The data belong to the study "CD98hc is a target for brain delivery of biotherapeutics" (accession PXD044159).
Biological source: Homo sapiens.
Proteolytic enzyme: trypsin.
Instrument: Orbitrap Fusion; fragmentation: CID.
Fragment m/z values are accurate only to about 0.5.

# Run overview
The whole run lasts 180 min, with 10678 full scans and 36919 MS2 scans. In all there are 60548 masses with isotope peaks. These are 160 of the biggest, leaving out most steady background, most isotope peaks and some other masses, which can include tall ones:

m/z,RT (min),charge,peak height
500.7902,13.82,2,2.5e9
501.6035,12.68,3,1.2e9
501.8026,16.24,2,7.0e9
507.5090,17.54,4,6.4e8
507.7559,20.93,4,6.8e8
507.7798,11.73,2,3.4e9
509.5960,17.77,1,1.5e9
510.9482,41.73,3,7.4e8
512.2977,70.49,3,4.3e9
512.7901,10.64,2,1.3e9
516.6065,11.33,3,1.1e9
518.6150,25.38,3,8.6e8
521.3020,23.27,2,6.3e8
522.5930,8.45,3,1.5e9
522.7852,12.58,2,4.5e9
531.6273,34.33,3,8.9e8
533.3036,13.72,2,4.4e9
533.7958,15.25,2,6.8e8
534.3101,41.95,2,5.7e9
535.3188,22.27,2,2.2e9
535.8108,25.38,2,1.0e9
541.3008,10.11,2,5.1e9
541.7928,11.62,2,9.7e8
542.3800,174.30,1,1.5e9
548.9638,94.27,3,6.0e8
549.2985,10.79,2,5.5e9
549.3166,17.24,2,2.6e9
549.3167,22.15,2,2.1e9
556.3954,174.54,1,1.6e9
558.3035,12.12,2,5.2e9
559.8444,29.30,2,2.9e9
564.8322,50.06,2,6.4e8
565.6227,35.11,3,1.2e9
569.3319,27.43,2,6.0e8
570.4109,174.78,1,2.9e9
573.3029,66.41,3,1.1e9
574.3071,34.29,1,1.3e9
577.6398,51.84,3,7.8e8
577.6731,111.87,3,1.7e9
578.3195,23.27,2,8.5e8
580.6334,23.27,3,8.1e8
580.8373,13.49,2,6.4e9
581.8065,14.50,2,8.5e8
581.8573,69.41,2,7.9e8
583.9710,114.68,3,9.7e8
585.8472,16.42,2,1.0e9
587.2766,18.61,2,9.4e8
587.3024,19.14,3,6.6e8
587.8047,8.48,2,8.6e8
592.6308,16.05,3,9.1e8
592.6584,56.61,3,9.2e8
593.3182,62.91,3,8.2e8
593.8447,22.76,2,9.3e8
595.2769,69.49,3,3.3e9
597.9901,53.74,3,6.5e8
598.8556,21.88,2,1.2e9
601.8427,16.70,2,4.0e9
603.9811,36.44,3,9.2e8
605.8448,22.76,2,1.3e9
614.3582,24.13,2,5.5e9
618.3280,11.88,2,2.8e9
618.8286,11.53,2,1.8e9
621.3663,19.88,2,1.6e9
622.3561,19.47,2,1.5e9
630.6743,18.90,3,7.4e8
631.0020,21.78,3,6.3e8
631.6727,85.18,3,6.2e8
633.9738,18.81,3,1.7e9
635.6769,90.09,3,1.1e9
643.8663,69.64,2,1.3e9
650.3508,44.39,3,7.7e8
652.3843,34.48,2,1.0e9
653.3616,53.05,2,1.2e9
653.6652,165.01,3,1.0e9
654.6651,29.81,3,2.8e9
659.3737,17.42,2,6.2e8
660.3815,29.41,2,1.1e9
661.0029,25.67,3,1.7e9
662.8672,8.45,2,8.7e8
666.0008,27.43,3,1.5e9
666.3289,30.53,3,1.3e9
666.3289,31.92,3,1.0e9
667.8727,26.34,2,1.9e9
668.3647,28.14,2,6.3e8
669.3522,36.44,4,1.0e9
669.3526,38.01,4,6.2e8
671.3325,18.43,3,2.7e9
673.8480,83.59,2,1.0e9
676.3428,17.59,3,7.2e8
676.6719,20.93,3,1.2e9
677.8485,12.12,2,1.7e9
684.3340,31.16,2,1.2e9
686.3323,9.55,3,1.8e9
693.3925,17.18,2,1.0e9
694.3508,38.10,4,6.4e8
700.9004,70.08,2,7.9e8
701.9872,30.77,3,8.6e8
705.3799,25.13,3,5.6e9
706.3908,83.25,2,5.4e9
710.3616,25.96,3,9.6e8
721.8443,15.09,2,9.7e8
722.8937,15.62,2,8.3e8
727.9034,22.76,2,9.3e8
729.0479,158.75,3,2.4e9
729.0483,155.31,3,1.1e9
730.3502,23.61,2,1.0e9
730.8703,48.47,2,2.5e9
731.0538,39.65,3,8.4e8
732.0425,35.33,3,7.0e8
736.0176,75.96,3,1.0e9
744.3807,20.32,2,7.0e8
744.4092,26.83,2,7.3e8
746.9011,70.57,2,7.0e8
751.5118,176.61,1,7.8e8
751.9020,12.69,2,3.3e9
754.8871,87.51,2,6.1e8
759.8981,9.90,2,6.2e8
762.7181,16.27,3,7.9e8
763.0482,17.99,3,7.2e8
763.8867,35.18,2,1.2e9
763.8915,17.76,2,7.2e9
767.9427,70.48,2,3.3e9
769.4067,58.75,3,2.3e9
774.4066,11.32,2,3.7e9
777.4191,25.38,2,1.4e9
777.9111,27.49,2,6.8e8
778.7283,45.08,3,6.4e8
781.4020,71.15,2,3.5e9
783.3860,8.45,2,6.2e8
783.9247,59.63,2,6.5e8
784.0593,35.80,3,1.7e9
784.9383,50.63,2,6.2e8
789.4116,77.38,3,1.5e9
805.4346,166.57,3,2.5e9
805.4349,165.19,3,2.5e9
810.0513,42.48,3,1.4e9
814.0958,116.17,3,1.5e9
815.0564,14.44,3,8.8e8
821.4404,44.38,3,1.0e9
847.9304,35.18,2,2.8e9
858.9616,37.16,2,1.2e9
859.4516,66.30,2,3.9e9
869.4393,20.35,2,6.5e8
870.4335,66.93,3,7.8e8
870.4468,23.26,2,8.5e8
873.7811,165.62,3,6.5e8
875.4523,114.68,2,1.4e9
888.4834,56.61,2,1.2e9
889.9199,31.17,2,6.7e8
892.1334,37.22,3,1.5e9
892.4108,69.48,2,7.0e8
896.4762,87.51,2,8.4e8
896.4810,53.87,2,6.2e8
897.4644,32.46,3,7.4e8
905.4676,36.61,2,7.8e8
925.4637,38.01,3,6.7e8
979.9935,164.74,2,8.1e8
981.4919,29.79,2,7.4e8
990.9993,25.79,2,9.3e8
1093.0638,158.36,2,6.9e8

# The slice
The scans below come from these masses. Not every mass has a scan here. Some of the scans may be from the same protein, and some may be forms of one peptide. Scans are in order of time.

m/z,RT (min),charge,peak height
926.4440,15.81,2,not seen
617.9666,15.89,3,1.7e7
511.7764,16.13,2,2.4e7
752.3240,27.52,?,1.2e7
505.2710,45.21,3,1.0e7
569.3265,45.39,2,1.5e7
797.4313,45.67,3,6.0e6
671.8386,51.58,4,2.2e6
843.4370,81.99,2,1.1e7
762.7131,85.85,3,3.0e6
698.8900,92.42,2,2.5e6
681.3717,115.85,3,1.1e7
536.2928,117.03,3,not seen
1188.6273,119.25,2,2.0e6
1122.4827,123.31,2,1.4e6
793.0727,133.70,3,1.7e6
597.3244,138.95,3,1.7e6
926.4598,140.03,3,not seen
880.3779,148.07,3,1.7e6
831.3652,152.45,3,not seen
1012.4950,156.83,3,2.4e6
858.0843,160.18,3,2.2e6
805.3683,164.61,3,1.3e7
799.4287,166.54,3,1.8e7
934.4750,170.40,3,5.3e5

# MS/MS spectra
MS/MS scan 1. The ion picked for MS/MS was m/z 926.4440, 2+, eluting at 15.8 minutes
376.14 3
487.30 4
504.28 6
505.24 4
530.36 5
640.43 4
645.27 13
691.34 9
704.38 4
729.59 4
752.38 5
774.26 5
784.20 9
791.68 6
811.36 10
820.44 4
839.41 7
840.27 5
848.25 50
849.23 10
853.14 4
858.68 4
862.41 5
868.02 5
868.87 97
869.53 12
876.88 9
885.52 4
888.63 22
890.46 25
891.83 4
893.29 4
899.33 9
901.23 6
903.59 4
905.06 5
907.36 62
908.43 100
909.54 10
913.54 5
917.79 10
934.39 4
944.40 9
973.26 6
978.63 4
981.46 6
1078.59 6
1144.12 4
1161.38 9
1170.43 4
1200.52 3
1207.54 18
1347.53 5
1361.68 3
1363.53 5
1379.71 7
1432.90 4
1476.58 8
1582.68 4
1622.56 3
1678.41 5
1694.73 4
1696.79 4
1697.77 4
Annotated peaks: 376.14 y_1 +K[+229.1629], 505.24 y_2 +E, 691.34 y_4 +GE, 820.44 y_5 +E, 1078.59 y_7 +EE, 1207.54 y_8 +E, 1379.71 y_10 +GD, 868.87 y_11^2 +K[+229.1629], 530.36 b_3 +DK[+229.1629]G, 645.27 b_4 +D, 774.26 b_5 +E, 1161.38 b_8 +EEE, 1347.53 b_10 +GE, 1476.58 b_11 +E, 487.30 y_2-H2O, 1361.68 y_10-H2O, 885.52 b_6-H2O, 1200.52 b_9-H2O
Candidate: DK[+229.1629]GDEEEEGEEK[+229.1629]
Confidence in the match: 99%

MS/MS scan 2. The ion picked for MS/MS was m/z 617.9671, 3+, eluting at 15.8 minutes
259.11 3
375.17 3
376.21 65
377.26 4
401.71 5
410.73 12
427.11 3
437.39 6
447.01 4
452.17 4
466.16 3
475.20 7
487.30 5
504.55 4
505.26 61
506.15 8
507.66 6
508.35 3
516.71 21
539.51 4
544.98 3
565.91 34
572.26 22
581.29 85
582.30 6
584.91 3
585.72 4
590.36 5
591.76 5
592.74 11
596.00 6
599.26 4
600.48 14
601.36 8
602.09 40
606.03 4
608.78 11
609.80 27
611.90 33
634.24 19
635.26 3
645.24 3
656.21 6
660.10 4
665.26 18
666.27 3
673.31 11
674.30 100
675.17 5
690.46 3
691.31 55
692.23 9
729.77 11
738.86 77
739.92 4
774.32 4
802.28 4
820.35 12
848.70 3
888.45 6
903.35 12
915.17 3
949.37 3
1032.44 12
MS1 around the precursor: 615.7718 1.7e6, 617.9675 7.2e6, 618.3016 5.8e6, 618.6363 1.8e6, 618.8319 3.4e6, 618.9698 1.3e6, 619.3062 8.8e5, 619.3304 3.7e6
Same neutral mass as scan 1, in a different charge state and at about the same time. The peaks in common include that scan's b_4, b_5, y_1, y_2, y_4 and y_5.
Annotated peaks: 376.21 y_1 +K[+229.1629], 505.26 y_2 +E, 634.24 y_3 +E, 691.31 y_4 +G, 820.35 y_5 +E, 410.73 y_5^2, 949.37 y_6 +E, 475.20 y_6^2, 690.46 y_10^2, 645.24 b_4, 774.32 b_5 +E, 903.35 b_6 +E, 452.17 b_6^2, 1032.44 b_7 +E, 516.71 b_7^2, 581.29 b_8^2 +E, 609.80 b_9^2 +G, 674.30 b_10^2 +E, 738.86 b_11^2 +E, 487.30 y_2-H2O, 673.31 y_4-H2O, 572.26 b_8-H2O^2, 665.26 b_10-H2O^2, 729.77 b_11-H2O^2, 611.90 precursor-H2O^3, 377.26 y_1+i, 506.15 y_2+i, 635.26 y_3+i, 692.23 y_4+i
Candidate: DK[+229.1629]GDEEEEGEEK[+229.1629]
Confidence in the match: 98%

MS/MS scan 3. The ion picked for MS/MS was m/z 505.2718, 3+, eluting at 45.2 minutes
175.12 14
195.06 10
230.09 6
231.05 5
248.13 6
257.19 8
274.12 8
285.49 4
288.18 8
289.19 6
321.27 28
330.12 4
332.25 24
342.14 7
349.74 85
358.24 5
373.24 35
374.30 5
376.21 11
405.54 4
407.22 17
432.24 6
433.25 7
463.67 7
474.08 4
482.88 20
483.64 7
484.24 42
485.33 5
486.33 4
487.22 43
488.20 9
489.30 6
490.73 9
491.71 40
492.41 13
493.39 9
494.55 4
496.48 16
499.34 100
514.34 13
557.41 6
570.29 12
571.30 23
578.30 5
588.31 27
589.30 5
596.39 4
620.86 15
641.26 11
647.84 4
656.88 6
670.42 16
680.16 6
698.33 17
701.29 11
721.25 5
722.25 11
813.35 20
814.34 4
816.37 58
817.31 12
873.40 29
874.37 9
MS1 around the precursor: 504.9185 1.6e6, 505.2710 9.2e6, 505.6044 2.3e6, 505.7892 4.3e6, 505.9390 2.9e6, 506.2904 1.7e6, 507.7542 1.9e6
Annotated peaks: 175.12 y_1 +R, 274.12 y_2 +V, 373.24 y_3 +V, 641.26 y_5 +HM, 321.27 y_5^2, 698.33 y_6 +G, 349.74 y_6^2, 813.35 y_7 +D, 407.22 y_7^2, 463.67 y_8^2 +L, 514.34 y_9^2 +T, 358.24 b_1 +[+229.1629]-Q, 487.22 b_2 +E, 588.31 b_3 +T, 701.29 b_4 +L, 816.37 b_5 +D, 873.40 b_6 +G, 620.86 b_9^2 +HMV, 670.42 b_10^2 +V, 257.19 y_2-NH3, 330.12 a_1, 571.30 b_8^2 or b_3-NH3, 499.34 precursor-H2O^3, 374.30 y_3+i, 488.20 b_2+i, 589.30 b_3+i, 814.34 y_7+i, 817.31 b_5+i, 874.37 b_6+i
Candidate: [+229.1629]-QETLDGHMVVR
Confidence in the match: 99%

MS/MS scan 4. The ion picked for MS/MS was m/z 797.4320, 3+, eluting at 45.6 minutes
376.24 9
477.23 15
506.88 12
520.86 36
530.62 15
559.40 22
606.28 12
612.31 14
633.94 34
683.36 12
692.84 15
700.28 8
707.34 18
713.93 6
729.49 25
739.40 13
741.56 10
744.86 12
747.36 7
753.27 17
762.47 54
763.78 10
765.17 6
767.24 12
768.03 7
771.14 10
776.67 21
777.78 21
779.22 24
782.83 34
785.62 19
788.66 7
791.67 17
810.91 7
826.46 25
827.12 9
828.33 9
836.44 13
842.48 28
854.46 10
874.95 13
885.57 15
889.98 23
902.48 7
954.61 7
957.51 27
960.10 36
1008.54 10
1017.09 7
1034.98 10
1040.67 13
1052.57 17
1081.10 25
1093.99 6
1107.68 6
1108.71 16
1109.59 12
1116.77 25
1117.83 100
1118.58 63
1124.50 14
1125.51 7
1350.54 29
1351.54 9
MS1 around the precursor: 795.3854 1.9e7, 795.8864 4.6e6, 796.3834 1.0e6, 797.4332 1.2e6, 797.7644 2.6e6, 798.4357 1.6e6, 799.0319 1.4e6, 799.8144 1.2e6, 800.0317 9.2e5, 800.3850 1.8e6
Annotated peaks: 376.24 y_1 +K[+229.1629], 477.23 y_2 +T, 606.28 y_3 +E, 707.34 y_4 +T, 836.44 y_5 +E, 1124.50 y_7 +C[+57.0215]Q, 1350.54 y_9 +PE, 854.46 y_10^2 +K[+229.1629], 889.98 y_11^2 +A, 954.61 y_12^2 +E, 1052.57 y_14^2 +PV, 612.31 b_4, 683.36 b_5 +A, 1040.67 b_6 +K[+229.1629], 520.86 b_6^2, 633.94 b_8^2 +PE, 713.93 b_9^2 +C[+57.0215], 842.48 b_11^2 +QE, 957.51 b_13^2 +TE, 791.67 precursor-H2O^3, 1125.51 y_7+i, 1351.54 y_9+i
Candidate: [+229.1629]-GPVEAK[+229.1629]PEC[+57.0215]QETETK[+229.1629]
Confidence in the match: 99%

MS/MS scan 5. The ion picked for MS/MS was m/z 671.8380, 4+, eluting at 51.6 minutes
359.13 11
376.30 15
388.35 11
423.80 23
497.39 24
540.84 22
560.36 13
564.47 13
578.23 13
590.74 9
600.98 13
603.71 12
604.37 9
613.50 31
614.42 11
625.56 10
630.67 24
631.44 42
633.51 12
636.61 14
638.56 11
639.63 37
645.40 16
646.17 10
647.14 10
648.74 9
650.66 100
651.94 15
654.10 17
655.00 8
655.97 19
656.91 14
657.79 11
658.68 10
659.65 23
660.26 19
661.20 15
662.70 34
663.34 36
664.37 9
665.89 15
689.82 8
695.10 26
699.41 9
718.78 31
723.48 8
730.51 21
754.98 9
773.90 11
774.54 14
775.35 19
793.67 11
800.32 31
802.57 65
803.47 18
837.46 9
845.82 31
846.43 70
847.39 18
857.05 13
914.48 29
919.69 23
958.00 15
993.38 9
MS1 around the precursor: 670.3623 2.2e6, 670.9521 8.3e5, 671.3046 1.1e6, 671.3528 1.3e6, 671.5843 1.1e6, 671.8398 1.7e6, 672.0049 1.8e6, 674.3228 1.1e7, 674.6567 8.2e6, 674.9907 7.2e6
Annotated peaks: 695.10 y_12^2, 730.51 y_13^2 +A, 773.90 y_14^2 +S, 802.57 y_15^2 +G, 845.82 y_16^2 +S, 919.69 y_17^2 +F, 613.50 y_17^3, 359.13 b_1 +[+229.1629]-E, 775.35 b_5, 846.43 b_6 +A, 993.38 b_7 +F, 639.63 b_11-H2O^2, 847.39 b_6+i
Candidate: [+229.1629]-EASEEAFSGSAQPRPPSVVHESR at M+1
Confidence in the match: 99%

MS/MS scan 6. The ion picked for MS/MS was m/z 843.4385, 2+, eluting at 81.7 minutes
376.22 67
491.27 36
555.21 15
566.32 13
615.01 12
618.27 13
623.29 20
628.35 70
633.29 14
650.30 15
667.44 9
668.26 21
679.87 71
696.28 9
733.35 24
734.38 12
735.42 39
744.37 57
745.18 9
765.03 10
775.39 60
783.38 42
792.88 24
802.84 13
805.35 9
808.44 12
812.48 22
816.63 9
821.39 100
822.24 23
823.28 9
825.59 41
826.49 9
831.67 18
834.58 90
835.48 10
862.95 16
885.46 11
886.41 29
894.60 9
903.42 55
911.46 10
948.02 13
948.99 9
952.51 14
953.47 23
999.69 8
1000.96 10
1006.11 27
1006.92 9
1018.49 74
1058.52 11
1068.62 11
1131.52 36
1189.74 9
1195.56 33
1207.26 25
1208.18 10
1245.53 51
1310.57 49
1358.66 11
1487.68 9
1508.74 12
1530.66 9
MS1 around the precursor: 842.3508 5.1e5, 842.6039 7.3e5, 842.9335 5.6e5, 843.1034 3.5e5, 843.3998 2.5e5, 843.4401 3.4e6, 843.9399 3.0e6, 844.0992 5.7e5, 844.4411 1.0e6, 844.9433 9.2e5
Annotated peaks: 376.22 y_1 +K[+229.1629], 491.27 y_2 +D, 628.35 y_3 +H, 775.39 y_4 +F, 903.42 y_5 +Q, 1018.49 y_6 +D, 1131.52 y_7 +L, 566.32 y_7^2, 1245.53 y_8 +N, 623.29 y_8^2, 1358.66 y_9 +L, 679.87 y_9^2, 1487.68 y_10 +E, 744.37 y_10^2, 792.88 y_11^2 +P, 555.21 b_5, 668.26 b_6 +L, 783.38 b_7 +D, 911.46 b_8 +Q, 1058.52 b_9 +F, 1195.56 b_10 +H, 1310.57 b_11 +D, 885.46 y_5-H2O, 886.41 y_5-NH3, 650.30 b_6-H2O, 834.58 precursor-H2O^2
Candidate: TPELNLDQFHDK[+229.1629]
Confidence in the match: 99%

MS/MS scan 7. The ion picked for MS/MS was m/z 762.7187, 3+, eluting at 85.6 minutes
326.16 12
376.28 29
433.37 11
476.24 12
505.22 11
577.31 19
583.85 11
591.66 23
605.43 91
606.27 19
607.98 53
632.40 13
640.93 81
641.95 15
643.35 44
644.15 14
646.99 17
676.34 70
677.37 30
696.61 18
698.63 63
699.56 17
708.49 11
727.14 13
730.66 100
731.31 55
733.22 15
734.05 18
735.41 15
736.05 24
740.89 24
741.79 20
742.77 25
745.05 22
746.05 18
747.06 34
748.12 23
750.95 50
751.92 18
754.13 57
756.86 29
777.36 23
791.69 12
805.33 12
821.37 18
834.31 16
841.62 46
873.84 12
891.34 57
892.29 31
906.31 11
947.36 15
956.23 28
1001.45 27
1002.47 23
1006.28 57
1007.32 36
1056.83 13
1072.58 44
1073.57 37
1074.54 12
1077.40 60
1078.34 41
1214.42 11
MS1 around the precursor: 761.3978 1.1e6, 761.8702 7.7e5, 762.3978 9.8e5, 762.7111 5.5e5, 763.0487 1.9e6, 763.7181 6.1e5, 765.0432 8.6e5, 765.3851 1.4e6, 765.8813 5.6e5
Annotated peaks: 476.24 y_4, 777.36 y_7 +GDE, 834.31 y_8 +G, 891.34 y_9 +G, 1006.28 y_10 +D, 1077.40 y_11 +A, 1214.42 y_12 +H, 607.98 y_12^2, 643.35 y_13^2 +A, 577.31 b_3 +[+229.1629]-FTV, 676.34 b_4 +V, 1001.45 b_7 +PVE, 1072.58 b_8 +A, 640.93 b_10^2 +HA, 698.63 b_11^2 +D, 727.14 b_12^2 +G, 841.62 b_15^2 +GGD, 605.43 b_9^2 or y_5, 756.86 precursor-H2O^3, 677.37 b_4+i, 892.29 y_9+i, 1007.32 y_10+i, 1073.57 b_8+i, 1078.34 y_11+i
Candidate: [+229.1629]-FTVVPVEAHADGGGDETAER
Confidence in the match: 90%

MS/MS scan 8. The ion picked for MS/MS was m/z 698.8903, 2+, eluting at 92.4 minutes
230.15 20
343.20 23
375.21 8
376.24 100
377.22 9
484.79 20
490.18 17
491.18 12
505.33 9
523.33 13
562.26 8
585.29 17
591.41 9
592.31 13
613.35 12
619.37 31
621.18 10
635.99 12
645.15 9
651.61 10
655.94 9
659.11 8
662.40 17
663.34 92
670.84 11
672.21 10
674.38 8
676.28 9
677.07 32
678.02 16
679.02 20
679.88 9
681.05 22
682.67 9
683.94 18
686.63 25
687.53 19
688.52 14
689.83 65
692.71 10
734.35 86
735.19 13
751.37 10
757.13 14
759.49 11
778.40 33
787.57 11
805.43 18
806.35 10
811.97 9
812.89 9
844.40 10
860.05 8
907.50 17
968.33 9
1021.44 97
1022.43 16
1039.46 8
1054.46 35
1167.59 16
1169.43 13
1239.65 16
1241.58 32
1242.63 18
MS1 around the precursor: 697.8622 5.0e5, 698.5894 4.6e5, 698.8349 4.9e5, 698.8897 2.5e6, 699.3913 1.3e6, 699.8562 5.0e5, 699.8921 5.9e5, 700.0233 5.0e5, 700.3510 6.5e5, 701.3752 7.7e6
Annotated peaks: 376.24 y_1 +K[+229.1629], 592.31 y_3 +TD, 663.34 y_4 +A, 778.40 y_5 +D, 907.50 y_6 +E, 1054.46 y_7 +F, 343.20 b_1 +[+229.1629]-L, 490.18 b_2 +F, 619.37 b_3 +E, 734.35 b_4 +D, 805.43 b_5 +A, 1021.44 b_7 +TD, 591.41 a_3, 689.83 precursor-H2O^2, 377.22 y_1+i, 735.19 b_4+i, 806.35 b_5+i, 1022.43 b_7+i
Candidate: [+229.1629]-LFEDATDK[+229.1629]
Confidence in the match: 99%

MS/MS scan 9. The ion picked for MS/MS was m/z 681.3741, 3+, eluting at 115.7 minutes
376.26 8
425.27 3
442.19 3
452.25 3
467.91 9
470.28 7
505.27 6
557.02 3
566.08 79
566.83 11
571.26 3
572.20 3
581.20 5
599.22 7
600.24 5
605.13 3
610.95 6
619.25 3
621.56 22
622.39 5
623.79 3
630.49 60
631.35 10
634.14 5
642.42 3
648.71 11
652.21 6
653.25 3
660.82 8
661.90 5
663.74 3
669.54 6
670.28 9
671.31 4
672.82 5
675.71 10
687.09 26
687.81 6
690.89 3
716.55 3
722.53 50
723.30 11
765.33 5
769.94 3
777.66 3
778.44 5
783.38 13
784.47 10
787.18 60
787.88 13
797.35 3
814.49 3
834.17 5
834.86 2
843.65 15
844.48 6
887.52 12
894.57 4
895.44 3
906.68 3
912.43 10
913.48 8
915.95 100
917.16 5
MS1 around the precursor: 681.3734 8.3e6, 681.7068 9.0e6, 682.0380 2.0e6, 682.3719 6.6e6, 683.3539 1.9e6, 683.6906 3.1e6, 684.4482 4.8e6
Annotated peaks: 376.26 y_1 +K[+229.1629], 797.35 y_4 +YEE, 467.91 y_5^2 +H, 566.08 y_7^2 +PV, 630.49 y_8^2 +E, 687.09 y_9^2 +L, 722.53 y_10^2 +A, 787.18 y_11^2 +E, 843.65 y_12^2 +L, 915.95 y_14^2 +GS, 470.28 b_5, 599.22 b_6 +E, 670.28 b_7 +A, 783.38 b_8 +L, 912.43 b_9 +E, 671.31 b_7+i
Candidate: VLGSLEALEPVHYEEK[+229.1629]
Confidence in the match: 99%

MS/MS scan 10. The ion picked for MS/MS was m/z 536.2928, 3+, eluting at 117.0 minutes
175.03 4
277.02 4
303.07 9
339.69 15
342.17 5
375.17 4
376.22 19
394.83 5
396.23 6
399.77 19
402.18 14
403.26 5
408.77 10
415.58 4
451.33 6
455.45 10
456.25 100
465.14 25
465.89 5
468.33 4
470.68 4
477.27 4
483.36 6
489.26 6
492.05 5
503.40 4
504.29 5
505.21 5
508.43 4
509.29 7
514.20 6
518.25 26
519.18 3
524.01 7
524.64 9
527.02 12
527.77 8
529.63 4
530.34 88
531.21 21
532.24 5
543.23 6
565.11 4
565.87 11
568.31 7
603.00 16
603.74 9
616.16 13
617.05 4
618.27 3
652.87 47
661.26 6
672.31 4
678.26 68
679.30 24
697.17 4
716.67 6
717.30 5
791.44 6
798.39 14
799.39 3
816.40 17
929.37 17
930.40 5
Annotated peaks: 175.03 y_1 +R, 303.07 y_2 +Q, 402.18 y_3 +V, 531.21 y_4 +E, 678.26 y_5 +F, 339.69 y_5^2, 791.44 y_6 +L, 396.23 y_6^2, 468.33 y_8^2 +GS, 543.23 b_3 +[+229.1629]-EAL, 672.31 b_4 +E, 816.40 b_6 +GS, 408.77 b_6^2, 929.37 b_7 +L, 465.14 b_7^2, 603.74 b_9^2 +FE, 652.87 b_10^2 +V, 514.20 y_4-NH3, 661.26 y_5-NH3, 798.39 b_6-H2O, 399.77 b_6-H2O^2, 456.25 b_7-H2O^2, 530.34 precursor-H2O^3, 403.26 y_3+i, 532.24 y_4+i, 679.30 y_5+i, 799.39 b_6-H2O+i, 930.40 b_7+i
Candidate: [+229.1629]-EALEGSLFEVQR
Confidence in the match: 99%

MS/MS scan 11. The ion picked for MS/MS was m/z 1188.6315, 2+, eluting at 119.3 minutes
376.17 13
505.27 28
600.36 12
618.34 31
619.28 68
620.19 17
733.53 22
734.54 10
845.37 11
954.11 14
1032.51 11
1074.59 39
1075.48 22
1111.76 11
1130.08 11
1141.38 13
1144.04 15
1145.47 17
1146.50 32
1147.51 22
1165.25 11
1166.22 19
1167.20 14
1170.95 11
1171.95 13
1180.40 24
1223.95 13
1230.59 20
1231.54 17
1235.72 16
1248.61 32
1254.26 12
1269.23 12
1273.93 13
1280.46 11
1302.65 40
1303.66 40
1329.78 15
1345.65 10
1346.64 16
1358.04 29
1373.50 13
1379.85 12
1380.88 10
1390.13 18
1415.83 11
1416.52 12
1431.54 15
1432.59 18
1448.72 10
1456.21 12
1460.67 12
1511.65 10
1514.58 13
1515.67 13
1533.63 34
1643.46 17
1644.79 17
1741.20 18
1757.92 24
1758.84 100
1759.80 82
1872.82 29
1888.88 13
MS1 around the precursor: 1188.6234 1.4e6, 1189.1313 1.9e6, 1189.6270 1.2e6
Annotated peaks: 376.17 y_1 +K[+229.1629], 618.34 y_3 +EI, 733.53 y_4 +D, 1032.51 y_7 +AVE, 1146.50 y_8 +N, 1302.65 y_10 +GV, 1757.92 y_14, 505.27 b_2 +[+229.1629]-FQ, 619.28 b_3 +N, 1074.59 b_7, 1230.59 b_9 +GV, 1415.83 b_11 +NA, 1758.84 b_14 +VED, 600.36 y_3-H2O, 845.37 y_5-NH3, 620.19 b_3+i, 734.54 y_4+i, 1075.48 b_7+i, 1147.51 y_8+i, 1231.54 b_9+i, 1303.66 y_10+i, 1759.80 b_14+i
Candidate: [+229.1629]-FQNPQTEGVNAVEDEIK[+229.1629]
Confidence in the match: 99%

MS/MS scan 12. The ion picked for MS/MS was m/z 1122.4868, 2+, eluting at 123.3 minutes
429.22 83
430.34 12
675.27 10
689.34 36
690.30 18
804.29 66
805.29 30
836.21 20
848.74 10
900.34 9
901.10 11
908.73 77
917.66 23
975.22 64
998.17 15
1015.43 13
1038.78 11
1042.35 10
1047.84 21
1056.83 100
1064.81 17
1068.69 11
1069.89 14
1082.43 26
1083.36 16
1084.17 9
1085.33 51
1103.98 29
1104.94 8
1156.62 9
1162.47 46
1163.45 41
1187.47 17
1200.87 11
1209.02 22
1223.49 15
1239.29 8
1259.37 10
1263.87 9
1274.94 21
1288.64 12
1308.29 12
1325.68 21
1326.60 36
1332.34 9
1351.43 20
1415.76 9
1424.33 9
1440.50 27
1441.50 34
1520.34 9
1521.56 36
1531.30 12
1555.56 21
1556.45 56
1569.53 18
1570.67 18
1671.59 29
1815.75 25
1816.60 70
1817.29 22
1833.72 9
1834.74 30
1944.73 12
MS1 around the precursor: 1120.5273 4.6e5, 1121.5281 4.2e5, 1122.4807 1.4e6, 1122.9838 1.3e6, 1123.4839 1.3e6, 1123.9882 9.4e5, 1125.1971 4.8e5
Annotated peaks: 675.27 y_6, 804.29 y_7 +E, 1082.43 y_9 +YD, 1440.50 y_12 +PNF, 1555.56 y_13 +D, 429.22 b_2 +[+229.1629]-AQ, 689.34 b_4 +PY, 1015.43 b_7 +DPN, 1162.47 b_8 +F, 1325.68 b_9 +Y, 1569.53 b_11 +DE, 1833.72 b_13 +TY, 1815.75 y_15 or b_13-H2O, 430.34 b_2+i, 690.30 b_4+i, 805.29 y_7+i, 1083.36 y_9+i, 1163.45 b_8+i, 1570.67 b_11+i
Candidate: [+229.1629]-AQPYDPNFYDETYDYGG
Confidence in the match: 99%

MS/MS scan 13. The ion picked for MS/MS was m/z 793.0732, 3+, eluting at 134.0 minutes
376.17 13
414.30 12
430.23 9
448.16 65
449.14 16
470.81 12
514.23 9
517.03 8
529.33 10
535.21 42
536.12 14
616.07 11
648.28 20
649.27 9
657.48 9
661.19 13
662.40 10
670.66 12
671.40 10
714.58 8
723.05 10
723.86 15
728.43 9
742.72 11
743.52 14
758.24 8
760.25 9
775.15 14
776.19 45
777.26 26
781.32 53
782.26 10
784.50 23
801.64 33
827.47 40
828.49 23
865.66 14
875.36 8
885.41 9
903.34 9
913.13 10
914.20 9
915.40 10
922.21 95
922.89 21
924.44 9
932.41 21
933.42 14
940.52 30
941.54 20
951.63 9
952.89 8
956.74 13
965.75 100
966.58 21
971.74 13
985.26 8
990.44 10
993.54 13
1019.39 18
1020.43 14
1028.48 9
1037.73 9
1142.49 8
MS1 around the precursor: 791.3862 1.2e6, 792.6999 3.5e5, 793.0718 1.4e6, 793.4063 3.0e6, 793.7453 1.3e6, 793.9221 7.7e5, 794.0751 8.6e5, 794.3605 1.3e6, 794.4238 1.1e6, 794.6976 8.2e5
Annotated peaks: 448.16 y_4, 535.21 y_5 +S, 648.28 y_6 +L, 875.36 y_8 +VQ, 932.41 y_9 +G, 1019.39 y_10 +S, 529.33 b_3 +[+229.1629]-DLA, 728.43 b_5 +QA, 827.47 b_6 +V, 940.52 b_7 +L, 1142.49 b_9 +SD, 723.86 b_12^2 +SES, 801.64 b_14^2 +GV, 865.66 b_15^2 +Q, 922.21 b_16^2 +L, 965.75 b_17^2 +S, 1037.73 b_19^2 +GS, 758.24 y_7-H2O, 915.40 y_9-NH3, 714.58 b_12-H2O^2, 913.13 b_16-H2O^2, 1028.48 b_19-H2O^2, 776.19 y_7 or y_15^2, 449.14 y_4+i, 536.12 y_5+i, 649.27 y_6+i, 828.49 b_6+i, 933.42 y_9+i, 941.54 b_7+i, 1020.43 y_10+i
Candidate: [+229.1629]-DLAQAVLSDSESGVQLSGSER
Confidence in the match: 99%

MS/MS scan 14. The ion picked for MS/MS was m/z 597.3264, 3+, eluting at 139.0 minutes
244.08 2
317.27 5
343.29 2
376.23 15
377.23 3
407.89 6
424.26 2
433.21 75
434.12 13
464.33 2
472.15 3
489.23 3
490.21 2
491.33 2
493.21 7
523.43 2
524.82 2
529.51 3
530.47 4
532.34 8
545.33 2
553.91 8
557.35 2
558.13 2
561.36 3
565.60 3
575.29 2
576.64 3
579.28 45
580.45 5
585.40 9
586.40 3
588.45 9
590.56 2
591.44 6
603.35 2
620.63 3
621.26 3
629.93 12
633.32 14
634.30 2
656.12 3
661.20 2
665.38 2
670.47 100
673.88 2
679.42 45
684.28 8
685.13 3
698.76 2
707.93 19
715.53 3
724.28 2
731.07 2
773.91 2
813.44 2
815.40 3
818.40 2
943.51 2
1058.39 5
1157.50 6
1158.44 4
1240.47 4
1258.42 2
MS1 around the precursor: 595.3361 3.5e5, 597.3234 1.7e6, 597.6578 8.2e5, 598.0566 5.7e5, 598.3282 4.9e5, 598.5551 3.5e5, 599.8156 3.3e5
Annotated peaks: 376.23 y_1 +K[+229.1629], 433.21 y_2 +G, 532.34 y_3 +V, 633.32 y_4 +T, 317.27 y_4^2, 489.23 y_7^2 +NMV, 553.91 y_8^2 +E, 724.28 y_11^2 +ELV, 773.91 y_12^2 +V, 244.08 b_2 +DQ, 472.15 b_4 +VE, 585.40 b_5 +L, 684.28 b_6 +V, 813.44 b_7 +E, 464.33 b_8^2 +N, 1058.39 b_9 +M, 1157.50 b_10 +V, 579.28 b_10^2, 1258.42 b_11 +T, 629.93 b_11^2, 679.42 b_12^2 +V, 707.93 b_13^2 +G, 670.47 b_12-H2O^2, 377.23 y_1+i, 434.12 y_2+i, 586.40 b_5+i, 634.30 y_4+i, 685.13 b_6+i, 1158.44 b_10+i
Candidate: DQVELVENMVTVGK[+229.1629]
Confidence in the match: 99%

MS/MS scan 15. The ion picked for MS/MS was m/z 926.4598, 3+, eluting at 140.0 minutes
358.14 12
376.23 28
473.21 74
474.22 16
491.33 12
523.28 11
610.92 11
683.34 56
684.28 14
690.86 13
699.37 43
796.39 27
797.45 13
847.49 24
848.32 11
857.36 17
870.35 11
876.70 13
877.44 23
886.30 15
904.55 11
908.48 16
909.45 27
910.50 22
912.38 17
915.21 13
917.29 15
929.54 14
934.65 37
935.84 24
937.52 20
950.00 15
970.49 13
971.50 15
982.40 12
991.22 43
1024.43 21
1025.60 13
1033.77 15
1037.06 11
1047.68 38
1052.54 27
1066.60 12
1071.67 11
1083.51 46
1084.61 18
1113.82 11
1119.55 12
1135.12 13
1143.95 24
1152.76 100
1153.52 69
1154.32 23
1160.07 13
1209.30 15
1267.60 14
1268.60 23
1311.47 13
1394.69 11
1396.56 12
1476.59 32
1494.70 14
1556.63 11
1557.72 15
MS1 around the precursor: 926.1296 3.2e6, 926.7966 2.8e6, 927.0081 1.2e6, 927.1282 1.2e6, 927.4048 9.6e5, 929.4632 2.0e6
Annotated peaks: 376.23 y_1 +K[+229.1629], 523.28 y_2 +F, 683.34 y_3 +C[+57.0215], 796.39 y_4 +I, 909.45 y_5 +L, 1024.43 y_6 +D, 1153.52 y_7 +E, 1267.60 y_8 +N, 1396.56 y_9 +E, 1556.63 y_10 +C[+57.0215], 847.49 y_11^2 +H, 1152.76 y_17^2, 358.14 b_1 +[+229.1629]-Q, 473.21 b_2 +D, 857.36 b_6, 970.49 b_7 +L, 1083.51 b_8 +L, 610.92 b_9^2 +H, 690.86 b_10^2 +C[+57.0215], 876.70 b_13^2 +ENE, 934.65 b_14^2 +D, 991.22 b_15^2 +L, 1047.68 b_16^2 +I, 474.22 b_2+i, 684.28 y_3+i, 797.45 y_4+i, 1025.60 y_6+i, 1084.61 b_8+i
Candidate: [+229.1629]-QDPGTELLHC[+57.0215]ENEDLIC[+57.0215]FK[+229.1629] at M+1
Confidence in the match: 55%
Also possible: [+229.1629]-QDPGTELLHC[+57.0215]EN[+0.9840]EDLIC[+57.0215]FK[+229.1629], probability 30%
Deamidation and a 13C precursor both add about 1 Da.

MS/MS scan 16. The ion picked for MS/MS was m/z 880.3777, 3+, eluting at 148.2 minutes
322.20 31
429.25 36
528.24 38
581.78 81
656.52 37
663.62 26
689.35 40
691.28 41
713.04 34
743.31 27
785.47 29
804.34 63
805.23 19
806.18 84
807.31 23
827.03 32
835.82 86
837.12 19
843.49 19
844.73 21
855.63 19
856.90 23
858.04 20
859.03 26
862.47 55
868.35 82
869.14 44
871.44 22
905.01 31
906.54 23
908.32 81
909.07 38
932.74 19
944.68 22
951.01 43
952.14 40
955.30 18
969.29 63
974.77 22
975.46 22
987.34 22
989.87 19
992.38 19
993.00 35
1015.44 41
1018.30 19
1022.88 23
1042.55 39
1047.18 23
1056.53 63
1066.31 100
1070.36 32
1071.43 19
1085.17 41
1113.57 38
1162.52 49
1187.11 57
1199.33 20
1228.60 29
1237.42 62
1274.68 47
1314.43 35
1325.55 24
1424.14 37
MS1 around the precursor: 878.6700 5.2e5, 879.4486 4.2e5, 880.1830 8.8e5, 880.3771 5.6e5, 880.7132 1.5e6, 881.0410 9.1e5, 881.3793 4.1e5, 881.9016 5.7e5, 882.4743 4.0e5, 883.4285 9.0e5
Relative to scan 12, the neutral mass is about 395.15 Da heavier. Shared peaks include that scan's b_2, b_4, b_7, b_8 and b_9. Moved by the same mass: scan 12's y_6 to 1070.36 (y_9 here), y_7 to 1199.33 (y_10 here).
Annotated peaks: 528.24 y_5, 691.28 y_6 +Y, 806.18 y_7 +D, 969.29 y_8 +Y, 1070.36 y_9 +T, 1199.33 y_10 +E, 1314.43 y_11 +D, 429.25 b_2 +[+229.1629]-AQ, 689.35 b_4 +PY, 804.34 b_5 +D, 1015.44 b_7 +PN, 1162.52 b_8 +F, 1325.55 b_9 +Y, 785.47 b_11^2 +DE, 835.82 b_12^2 +T, 974.77 b_14^2 +YD, 1056.53 b_15^2 +Y, 1085.17 b_16^2 +G, 1113.57 b_17^2 +G, 1187.11 b_18^2 +F, 1237.42 b_19^2 +T, 827.03 b_12-H2O^2, 908.32 b_13-H2O^2, 1228.60 b_19-H2O^2, 805.23 b_5+i, 807.31 y_7+i, 1071.43 y_9+i
Candidate: [+229.1629]-AQPYDPNFYDETYDYGGFTM[+15.9949]
Confidence in the match: 99%

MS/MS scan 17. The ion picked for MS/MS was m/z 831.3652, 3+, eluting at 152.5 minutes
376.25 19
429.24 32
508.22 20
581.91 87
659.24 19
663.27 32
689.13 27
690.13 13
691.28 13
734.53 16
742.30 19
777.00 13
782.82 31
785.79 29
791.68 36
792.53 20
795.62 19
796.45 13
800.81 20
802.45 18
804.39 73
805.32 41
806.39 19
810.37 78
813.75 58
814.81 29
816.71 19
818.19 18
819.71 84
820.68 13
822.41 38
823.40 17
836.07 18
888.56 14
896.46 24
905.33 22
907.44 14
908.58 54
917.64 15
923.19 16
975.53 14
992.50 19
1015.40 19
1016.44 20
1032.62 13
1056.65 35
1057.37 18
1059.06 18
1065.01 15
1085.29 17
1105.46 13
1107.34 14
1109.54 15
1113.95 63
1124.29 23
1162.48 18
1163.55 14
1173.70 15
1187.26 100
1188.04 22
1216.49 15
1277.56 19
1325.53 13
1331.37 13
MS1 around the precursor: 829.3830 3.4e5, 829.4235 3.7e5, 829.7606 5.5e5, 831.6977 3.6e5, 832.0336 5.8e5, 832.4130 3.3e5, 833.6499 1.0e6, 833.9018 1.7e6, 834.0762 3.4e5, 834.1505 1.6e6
Compared with scan 12, the neutral mass is about 248.11 Da heavier. Recurring here: that scan's b_2, b_7, b_8 and b_9. Moved by the same mass: that scan's y_6 to 923.19 (y_8 here).
Annotated peaks: 659.24 y_6, 822.41 y_7 +Y, 923.19 y_8 +T, 429.24 b_2 +[+229.1629]-AQ, 804.39 b_5 +PYD, 1015.40 b_7 +PN, 1162.48 b_8 +F, 581.91 b_8^2, 1325.53 b_9 +Y, 663.27 b_9^2, 836.07 b_12^2 +DET, 917.64 b_13^2 +Y, 1056.65 b_15^2 +DY, 1085.29 b_16^2 +G, 1113.95 b_17^2 +G, 1187.26 b_18^2 +F, 905.33 y_8-H2O, 908.58 b_13-H2O^2, 508.22 b_3-H2O or b_7^2, 805.32 b_5+i, 823.40 y_7+i, 1163.55 b_8+i
Candidate: [+229.1629]-AQPYDPNFYDETYDYGGFT
Confidence in the match: 90%

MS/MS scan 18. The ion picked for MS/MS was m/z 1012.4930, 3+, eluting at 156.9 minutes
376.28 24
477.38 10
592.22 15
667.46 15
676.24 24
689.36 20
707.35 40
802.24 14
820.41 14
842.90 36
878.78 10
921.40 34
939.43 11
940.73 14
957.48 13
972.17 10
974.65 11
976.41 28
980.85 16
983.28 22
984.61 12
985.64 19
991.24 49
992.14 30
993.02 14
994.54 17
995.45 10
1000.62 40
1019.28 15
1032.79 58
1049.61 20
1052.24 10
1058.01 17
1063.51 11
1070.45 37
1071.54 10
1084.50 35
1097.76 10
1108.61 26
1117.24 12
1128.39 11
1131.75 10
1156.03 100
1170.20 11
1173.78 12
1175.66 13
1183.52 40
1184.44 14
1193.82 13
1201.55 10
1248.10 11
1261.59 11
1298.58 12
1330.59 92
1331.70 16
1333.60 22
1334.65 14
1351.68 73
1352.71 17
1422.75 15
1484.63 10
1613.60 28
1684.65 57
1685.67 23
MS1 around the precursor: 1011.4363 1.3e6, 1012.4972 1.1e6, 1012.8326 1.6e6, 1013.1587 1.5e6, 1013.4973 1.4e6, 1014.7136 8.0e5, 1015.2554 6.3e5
Annotated peaks: 376.28 y_1 +K[+229.1629], 477.38 y_2 +T, 592.22 y_3 +D, 707.35 y_4 +D, 820.41 y_5 +L, 921.40 y_6 +T, 1084.50 y_7 +Y, 1351.68 y_10 +PVA, 1422.75 y_11 +A, 1156.03 y_19^2, 957.48 b_6, 1070.45 b_7 +I, 1183.52 b_8 +I, 1298.58 b_9 +D, 1484.63 b_11 +GE, 1613.60 b_12 +E, 1684.65 b_13 +A, 842.90 b_13^2, 976.41 b_16^2 +PVA, 1058.01 b_17^2 +Y, 1108.61 b_18^2 +T, 1330.59 b_22^2, 689.36 y_4-H2O, 1333.60 y_10-H2O, 1175.66 y_20-H2O^2, 939.43 b_6-H2O, 1071.54 b_7+i, 1184.44 b_8+i, 1352.71 y_10+i, 1685.67 b_13+i
Candidate: [+229.1629]-DYC[+57.0215]GTMIIDGEEAPVAYTLDDTK[+229.1629]
Confidence in the match: 99%

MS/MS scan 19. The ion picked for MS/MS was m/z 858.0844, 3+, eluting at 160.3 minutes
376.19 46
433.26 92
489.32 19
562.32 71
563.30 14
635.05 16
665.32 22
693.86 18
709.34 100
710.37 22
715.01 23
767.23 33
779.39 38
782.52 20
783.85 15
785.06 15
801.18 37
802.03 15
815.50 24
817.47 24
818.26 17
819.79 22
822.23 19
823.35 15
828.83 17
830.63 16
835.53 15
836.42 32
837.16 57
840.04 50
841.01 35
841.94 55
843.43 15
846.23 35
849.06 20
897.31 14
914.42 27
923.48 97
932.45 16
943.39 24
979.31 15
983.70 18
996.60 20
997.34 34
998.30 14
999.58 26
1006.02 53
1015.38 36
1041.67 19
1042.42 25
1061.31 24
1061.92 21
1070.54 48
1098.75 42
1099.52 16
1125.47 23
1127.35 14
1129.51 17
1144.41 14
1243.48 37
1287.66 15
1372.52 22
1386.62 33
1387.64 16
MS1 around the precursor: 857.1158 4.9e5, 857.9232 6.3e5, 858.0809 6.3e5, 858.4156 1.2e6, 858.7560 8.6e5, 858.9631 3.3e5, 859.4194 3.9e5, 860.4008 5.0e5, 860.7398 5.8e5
Annotated peaks: 376.19 y_1 +K[+229.1629], 433.26 y_2 +G, 562.32 y_3 +E, 709.34 y_4 +F, 665.32 y_9^2, 715.01 y_10^2 +V, 779.39 y_11^2 +E, 828.83 y_12^2 +V, 999.58 y_15^2 +LNN, 1015.38 b_9, 1144.41 b_10 +E, 1243.48 b_11 +V, 1372.52 b_12 +E, 815.50 b_14^2 +QE, 932.45 b_16^2 +SF, 1006.02 b_17^2 +F, 1070.54 b_18^2 +E, 1098.75 b_19^2 +G, 923.48 b_16-H2O^2, 943.39 y_6 or y_14^2, 563.30 y_3+i, 710.37 y_4+i
Candidate: ENSPFLNNVEVEQESFFEGK[+229.1629]
Confidence in the match: 99%

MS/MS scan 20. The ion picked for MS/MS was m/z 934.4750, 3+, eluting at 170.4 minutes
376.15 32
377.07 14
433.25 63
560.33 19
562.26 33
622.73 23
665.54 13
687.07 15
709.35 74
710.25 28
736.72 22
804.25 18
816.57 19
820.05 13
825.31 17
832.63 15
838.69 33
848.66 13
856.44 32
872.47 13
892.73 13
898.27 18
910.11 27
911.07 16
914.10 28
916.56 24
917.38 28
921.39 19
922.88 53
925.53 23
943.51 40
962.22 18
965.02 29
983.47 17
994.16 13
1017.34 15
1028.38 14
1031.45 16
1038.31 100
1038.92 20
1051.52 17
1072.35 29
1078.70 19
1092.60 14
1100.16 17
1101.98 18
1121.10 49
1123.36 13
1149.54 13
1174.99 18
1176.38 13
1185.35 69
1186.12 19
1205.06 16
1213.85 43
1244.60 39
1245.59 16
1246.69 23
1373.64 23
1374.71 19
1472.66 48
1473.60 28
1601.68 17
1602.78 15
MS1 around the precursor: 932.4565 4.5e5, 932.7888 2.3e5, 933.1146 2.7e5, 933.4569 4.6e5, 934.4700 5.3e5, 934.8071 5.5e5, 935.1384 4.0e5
Compared with scan 19, the neutral mass is about 229.17 Da heavier. Shared peaks include that scan's y_1, y_2, y_3, y_4 and y_9^2. Moved by the same mass, divided by the ion's charge: scan 19's b_9 to 1244.60, b_10 to 1373.64, b_11 to 1472.66, b_12 to 1601.68, b_18^2 to 1185.35.
Annotated peaks: 376.15 y_1 +K[+229.1629], 433.25 y_2 +G, 562.26 y_3 +E, 709.35 y_4 +F, 856.44 y_5 +F, 943.51 y_6 +S, 1072.35 y_7 +E, 665.54 y_9^2 +EQ, 560.33 b_3 +[+229.1629]-ENS, 804.25 b_5 +PF, 917.38 b_6 +L, 1031.45 b_7 +N, 1244.60 b_9 +NV, 1373.64 b_10 +E, 1472.66 b_11 +V, 736.72 b_11^2, 1601.68 b_12 +E, 1185.35 b_18^2, 1213.85 b_19^2 +G, 925.53 y_6-H2O, 820.05 y_12-H2O^2, 710.25 y_4+i, 1245.59 b_9+i, 1374.71 b_10+i, 1473.60 b_11+i, 1602.78 b_12+i
Candidate: [+229.1629]-ENSPFLNNVEVEQESFFEGK[+229.1629]
Confidence in the match: 99%

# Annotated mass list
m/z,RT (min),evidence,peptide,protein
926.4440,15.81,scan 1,DK[+229.1629]GDEEEEGEEK[+229.1629],CANX
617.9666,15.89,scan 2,DK[+229.1629]GDEEEEGEEK[+229.1629],CANX
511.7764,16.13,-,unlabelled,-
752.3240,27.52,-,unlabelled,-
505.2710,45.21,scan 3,[+229.1629]-QETLDGHMVVR,NCAM1
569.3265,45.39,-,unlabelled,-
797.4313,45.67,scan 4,[+229.1629]-GPVEAK[+229.1629]PEC[+57.0215]QETETK[+229.1629],NCAM1
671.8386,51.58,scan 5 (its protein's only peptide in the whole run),[+229.1629]-EASEEAFSGSAQPRPPSVVHESR at M+1,OGDHL (rests on one peptide)
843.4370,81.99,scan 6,TPELNLDQFHDK[+229.1629],CANX
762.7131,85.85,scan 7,[+229.1629]-FTVVPVEAHADGGGDETAER,SLC12A7
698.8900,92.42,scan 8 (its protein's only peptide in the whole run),[+229.1629]-LFEDATDK[+229.1629],ARFGEF3 (rests on one peptide)
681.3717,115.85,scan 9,VLGSLEALEPVHYEEK[+229.1629],MAOB
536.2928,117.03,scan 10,[+229.1629]-EALEGSLFEVQR,CROCC
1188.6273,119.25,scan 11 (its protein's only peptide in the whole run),[+229.1629]-FQNPQTEGVNAVEDEIK[+229.1629],AAK1 (rests on one peptide)
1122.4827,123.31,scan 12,[+229.1629]-AQPYDPNFYDETYDYGG,HNRNPK
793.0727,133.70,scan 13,[+229.1629]-DLAQAVLSDSESGVQLSGSER,CROCC
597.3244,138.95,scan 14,DQVELVENMVTVGK[+229.1629],HINT3
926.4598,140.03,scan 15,[+229.1629]-QDPGTELLHC[+57.0215]ENEDLIC[+57.0215]FK[+229.1629] at M+1 (uncertain),HINT3
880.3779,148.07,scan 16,[+229.1629]-AQPYDPNFYDETYDYGGFTM[+15.9949],HNRNPK
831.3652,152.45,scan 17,[+229.1629]-AQPYDPNFYDETYDYGGFT,HNRNPK
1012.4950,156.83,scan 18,[+229.1629]-DYC[+57.0215]GTMIIDGEEAPVAYTLDDTK[+229.1629],MAOB
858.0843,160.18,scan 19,ENSPFLNNVEVEQESFFEGK[+229.1629],SLC12A7
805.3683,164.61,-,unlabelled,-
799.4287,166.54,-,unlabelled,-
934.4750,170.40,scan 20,[+229.1629]-ENSPFLNNVEVEQESFFEGK[+229.1629],SLC12A7

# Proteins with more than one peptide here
- Scans 1, 2 and 6: 2 peptides of Calnexin (CANX, P27824). These scans cover residues 171-182 and 536-547 of its 592 residues.
- Scans 3 and 4: 2 peptides of Neural cell adhesion molecule 1 (NCAM1, P13591). These scans cover residues 362-372 and 821-835 of its 858 residues.
- Scans 7, 19 and 20: 2 peptides of Solute carrier family 12 member 7 (SLC12A7, Q9Y666). These scans cover residues 5-24 and 48-67 of its 1083 residues.
- Scans 9 and 18: 2 peptides of Amine oxidase [flavin-containing] B (MAOB, P27338). These scans cover residues 310-332 and 371-386 of its 520 residues.
- Scans 10 and 13: 2 peptides of Rootletin (CROCC, Q5TZA2). These scans cover residues 455-475 and 907-918 of its 2017 residues.
- Scans 12, 16 and 17: 3 peptides of Heterogeneous nuclear ribonucleoprotein K (HNRNPK, P61978). These scans cover residues 222-241 of its 463 residues.
- Scans 14 and 15: 2 peptides of Adenosine 5'-monophosphoramidase HINT3 (HINT3, Q9NQE9). These scans cover residues 57-75 and 102-115 of its 182 residues.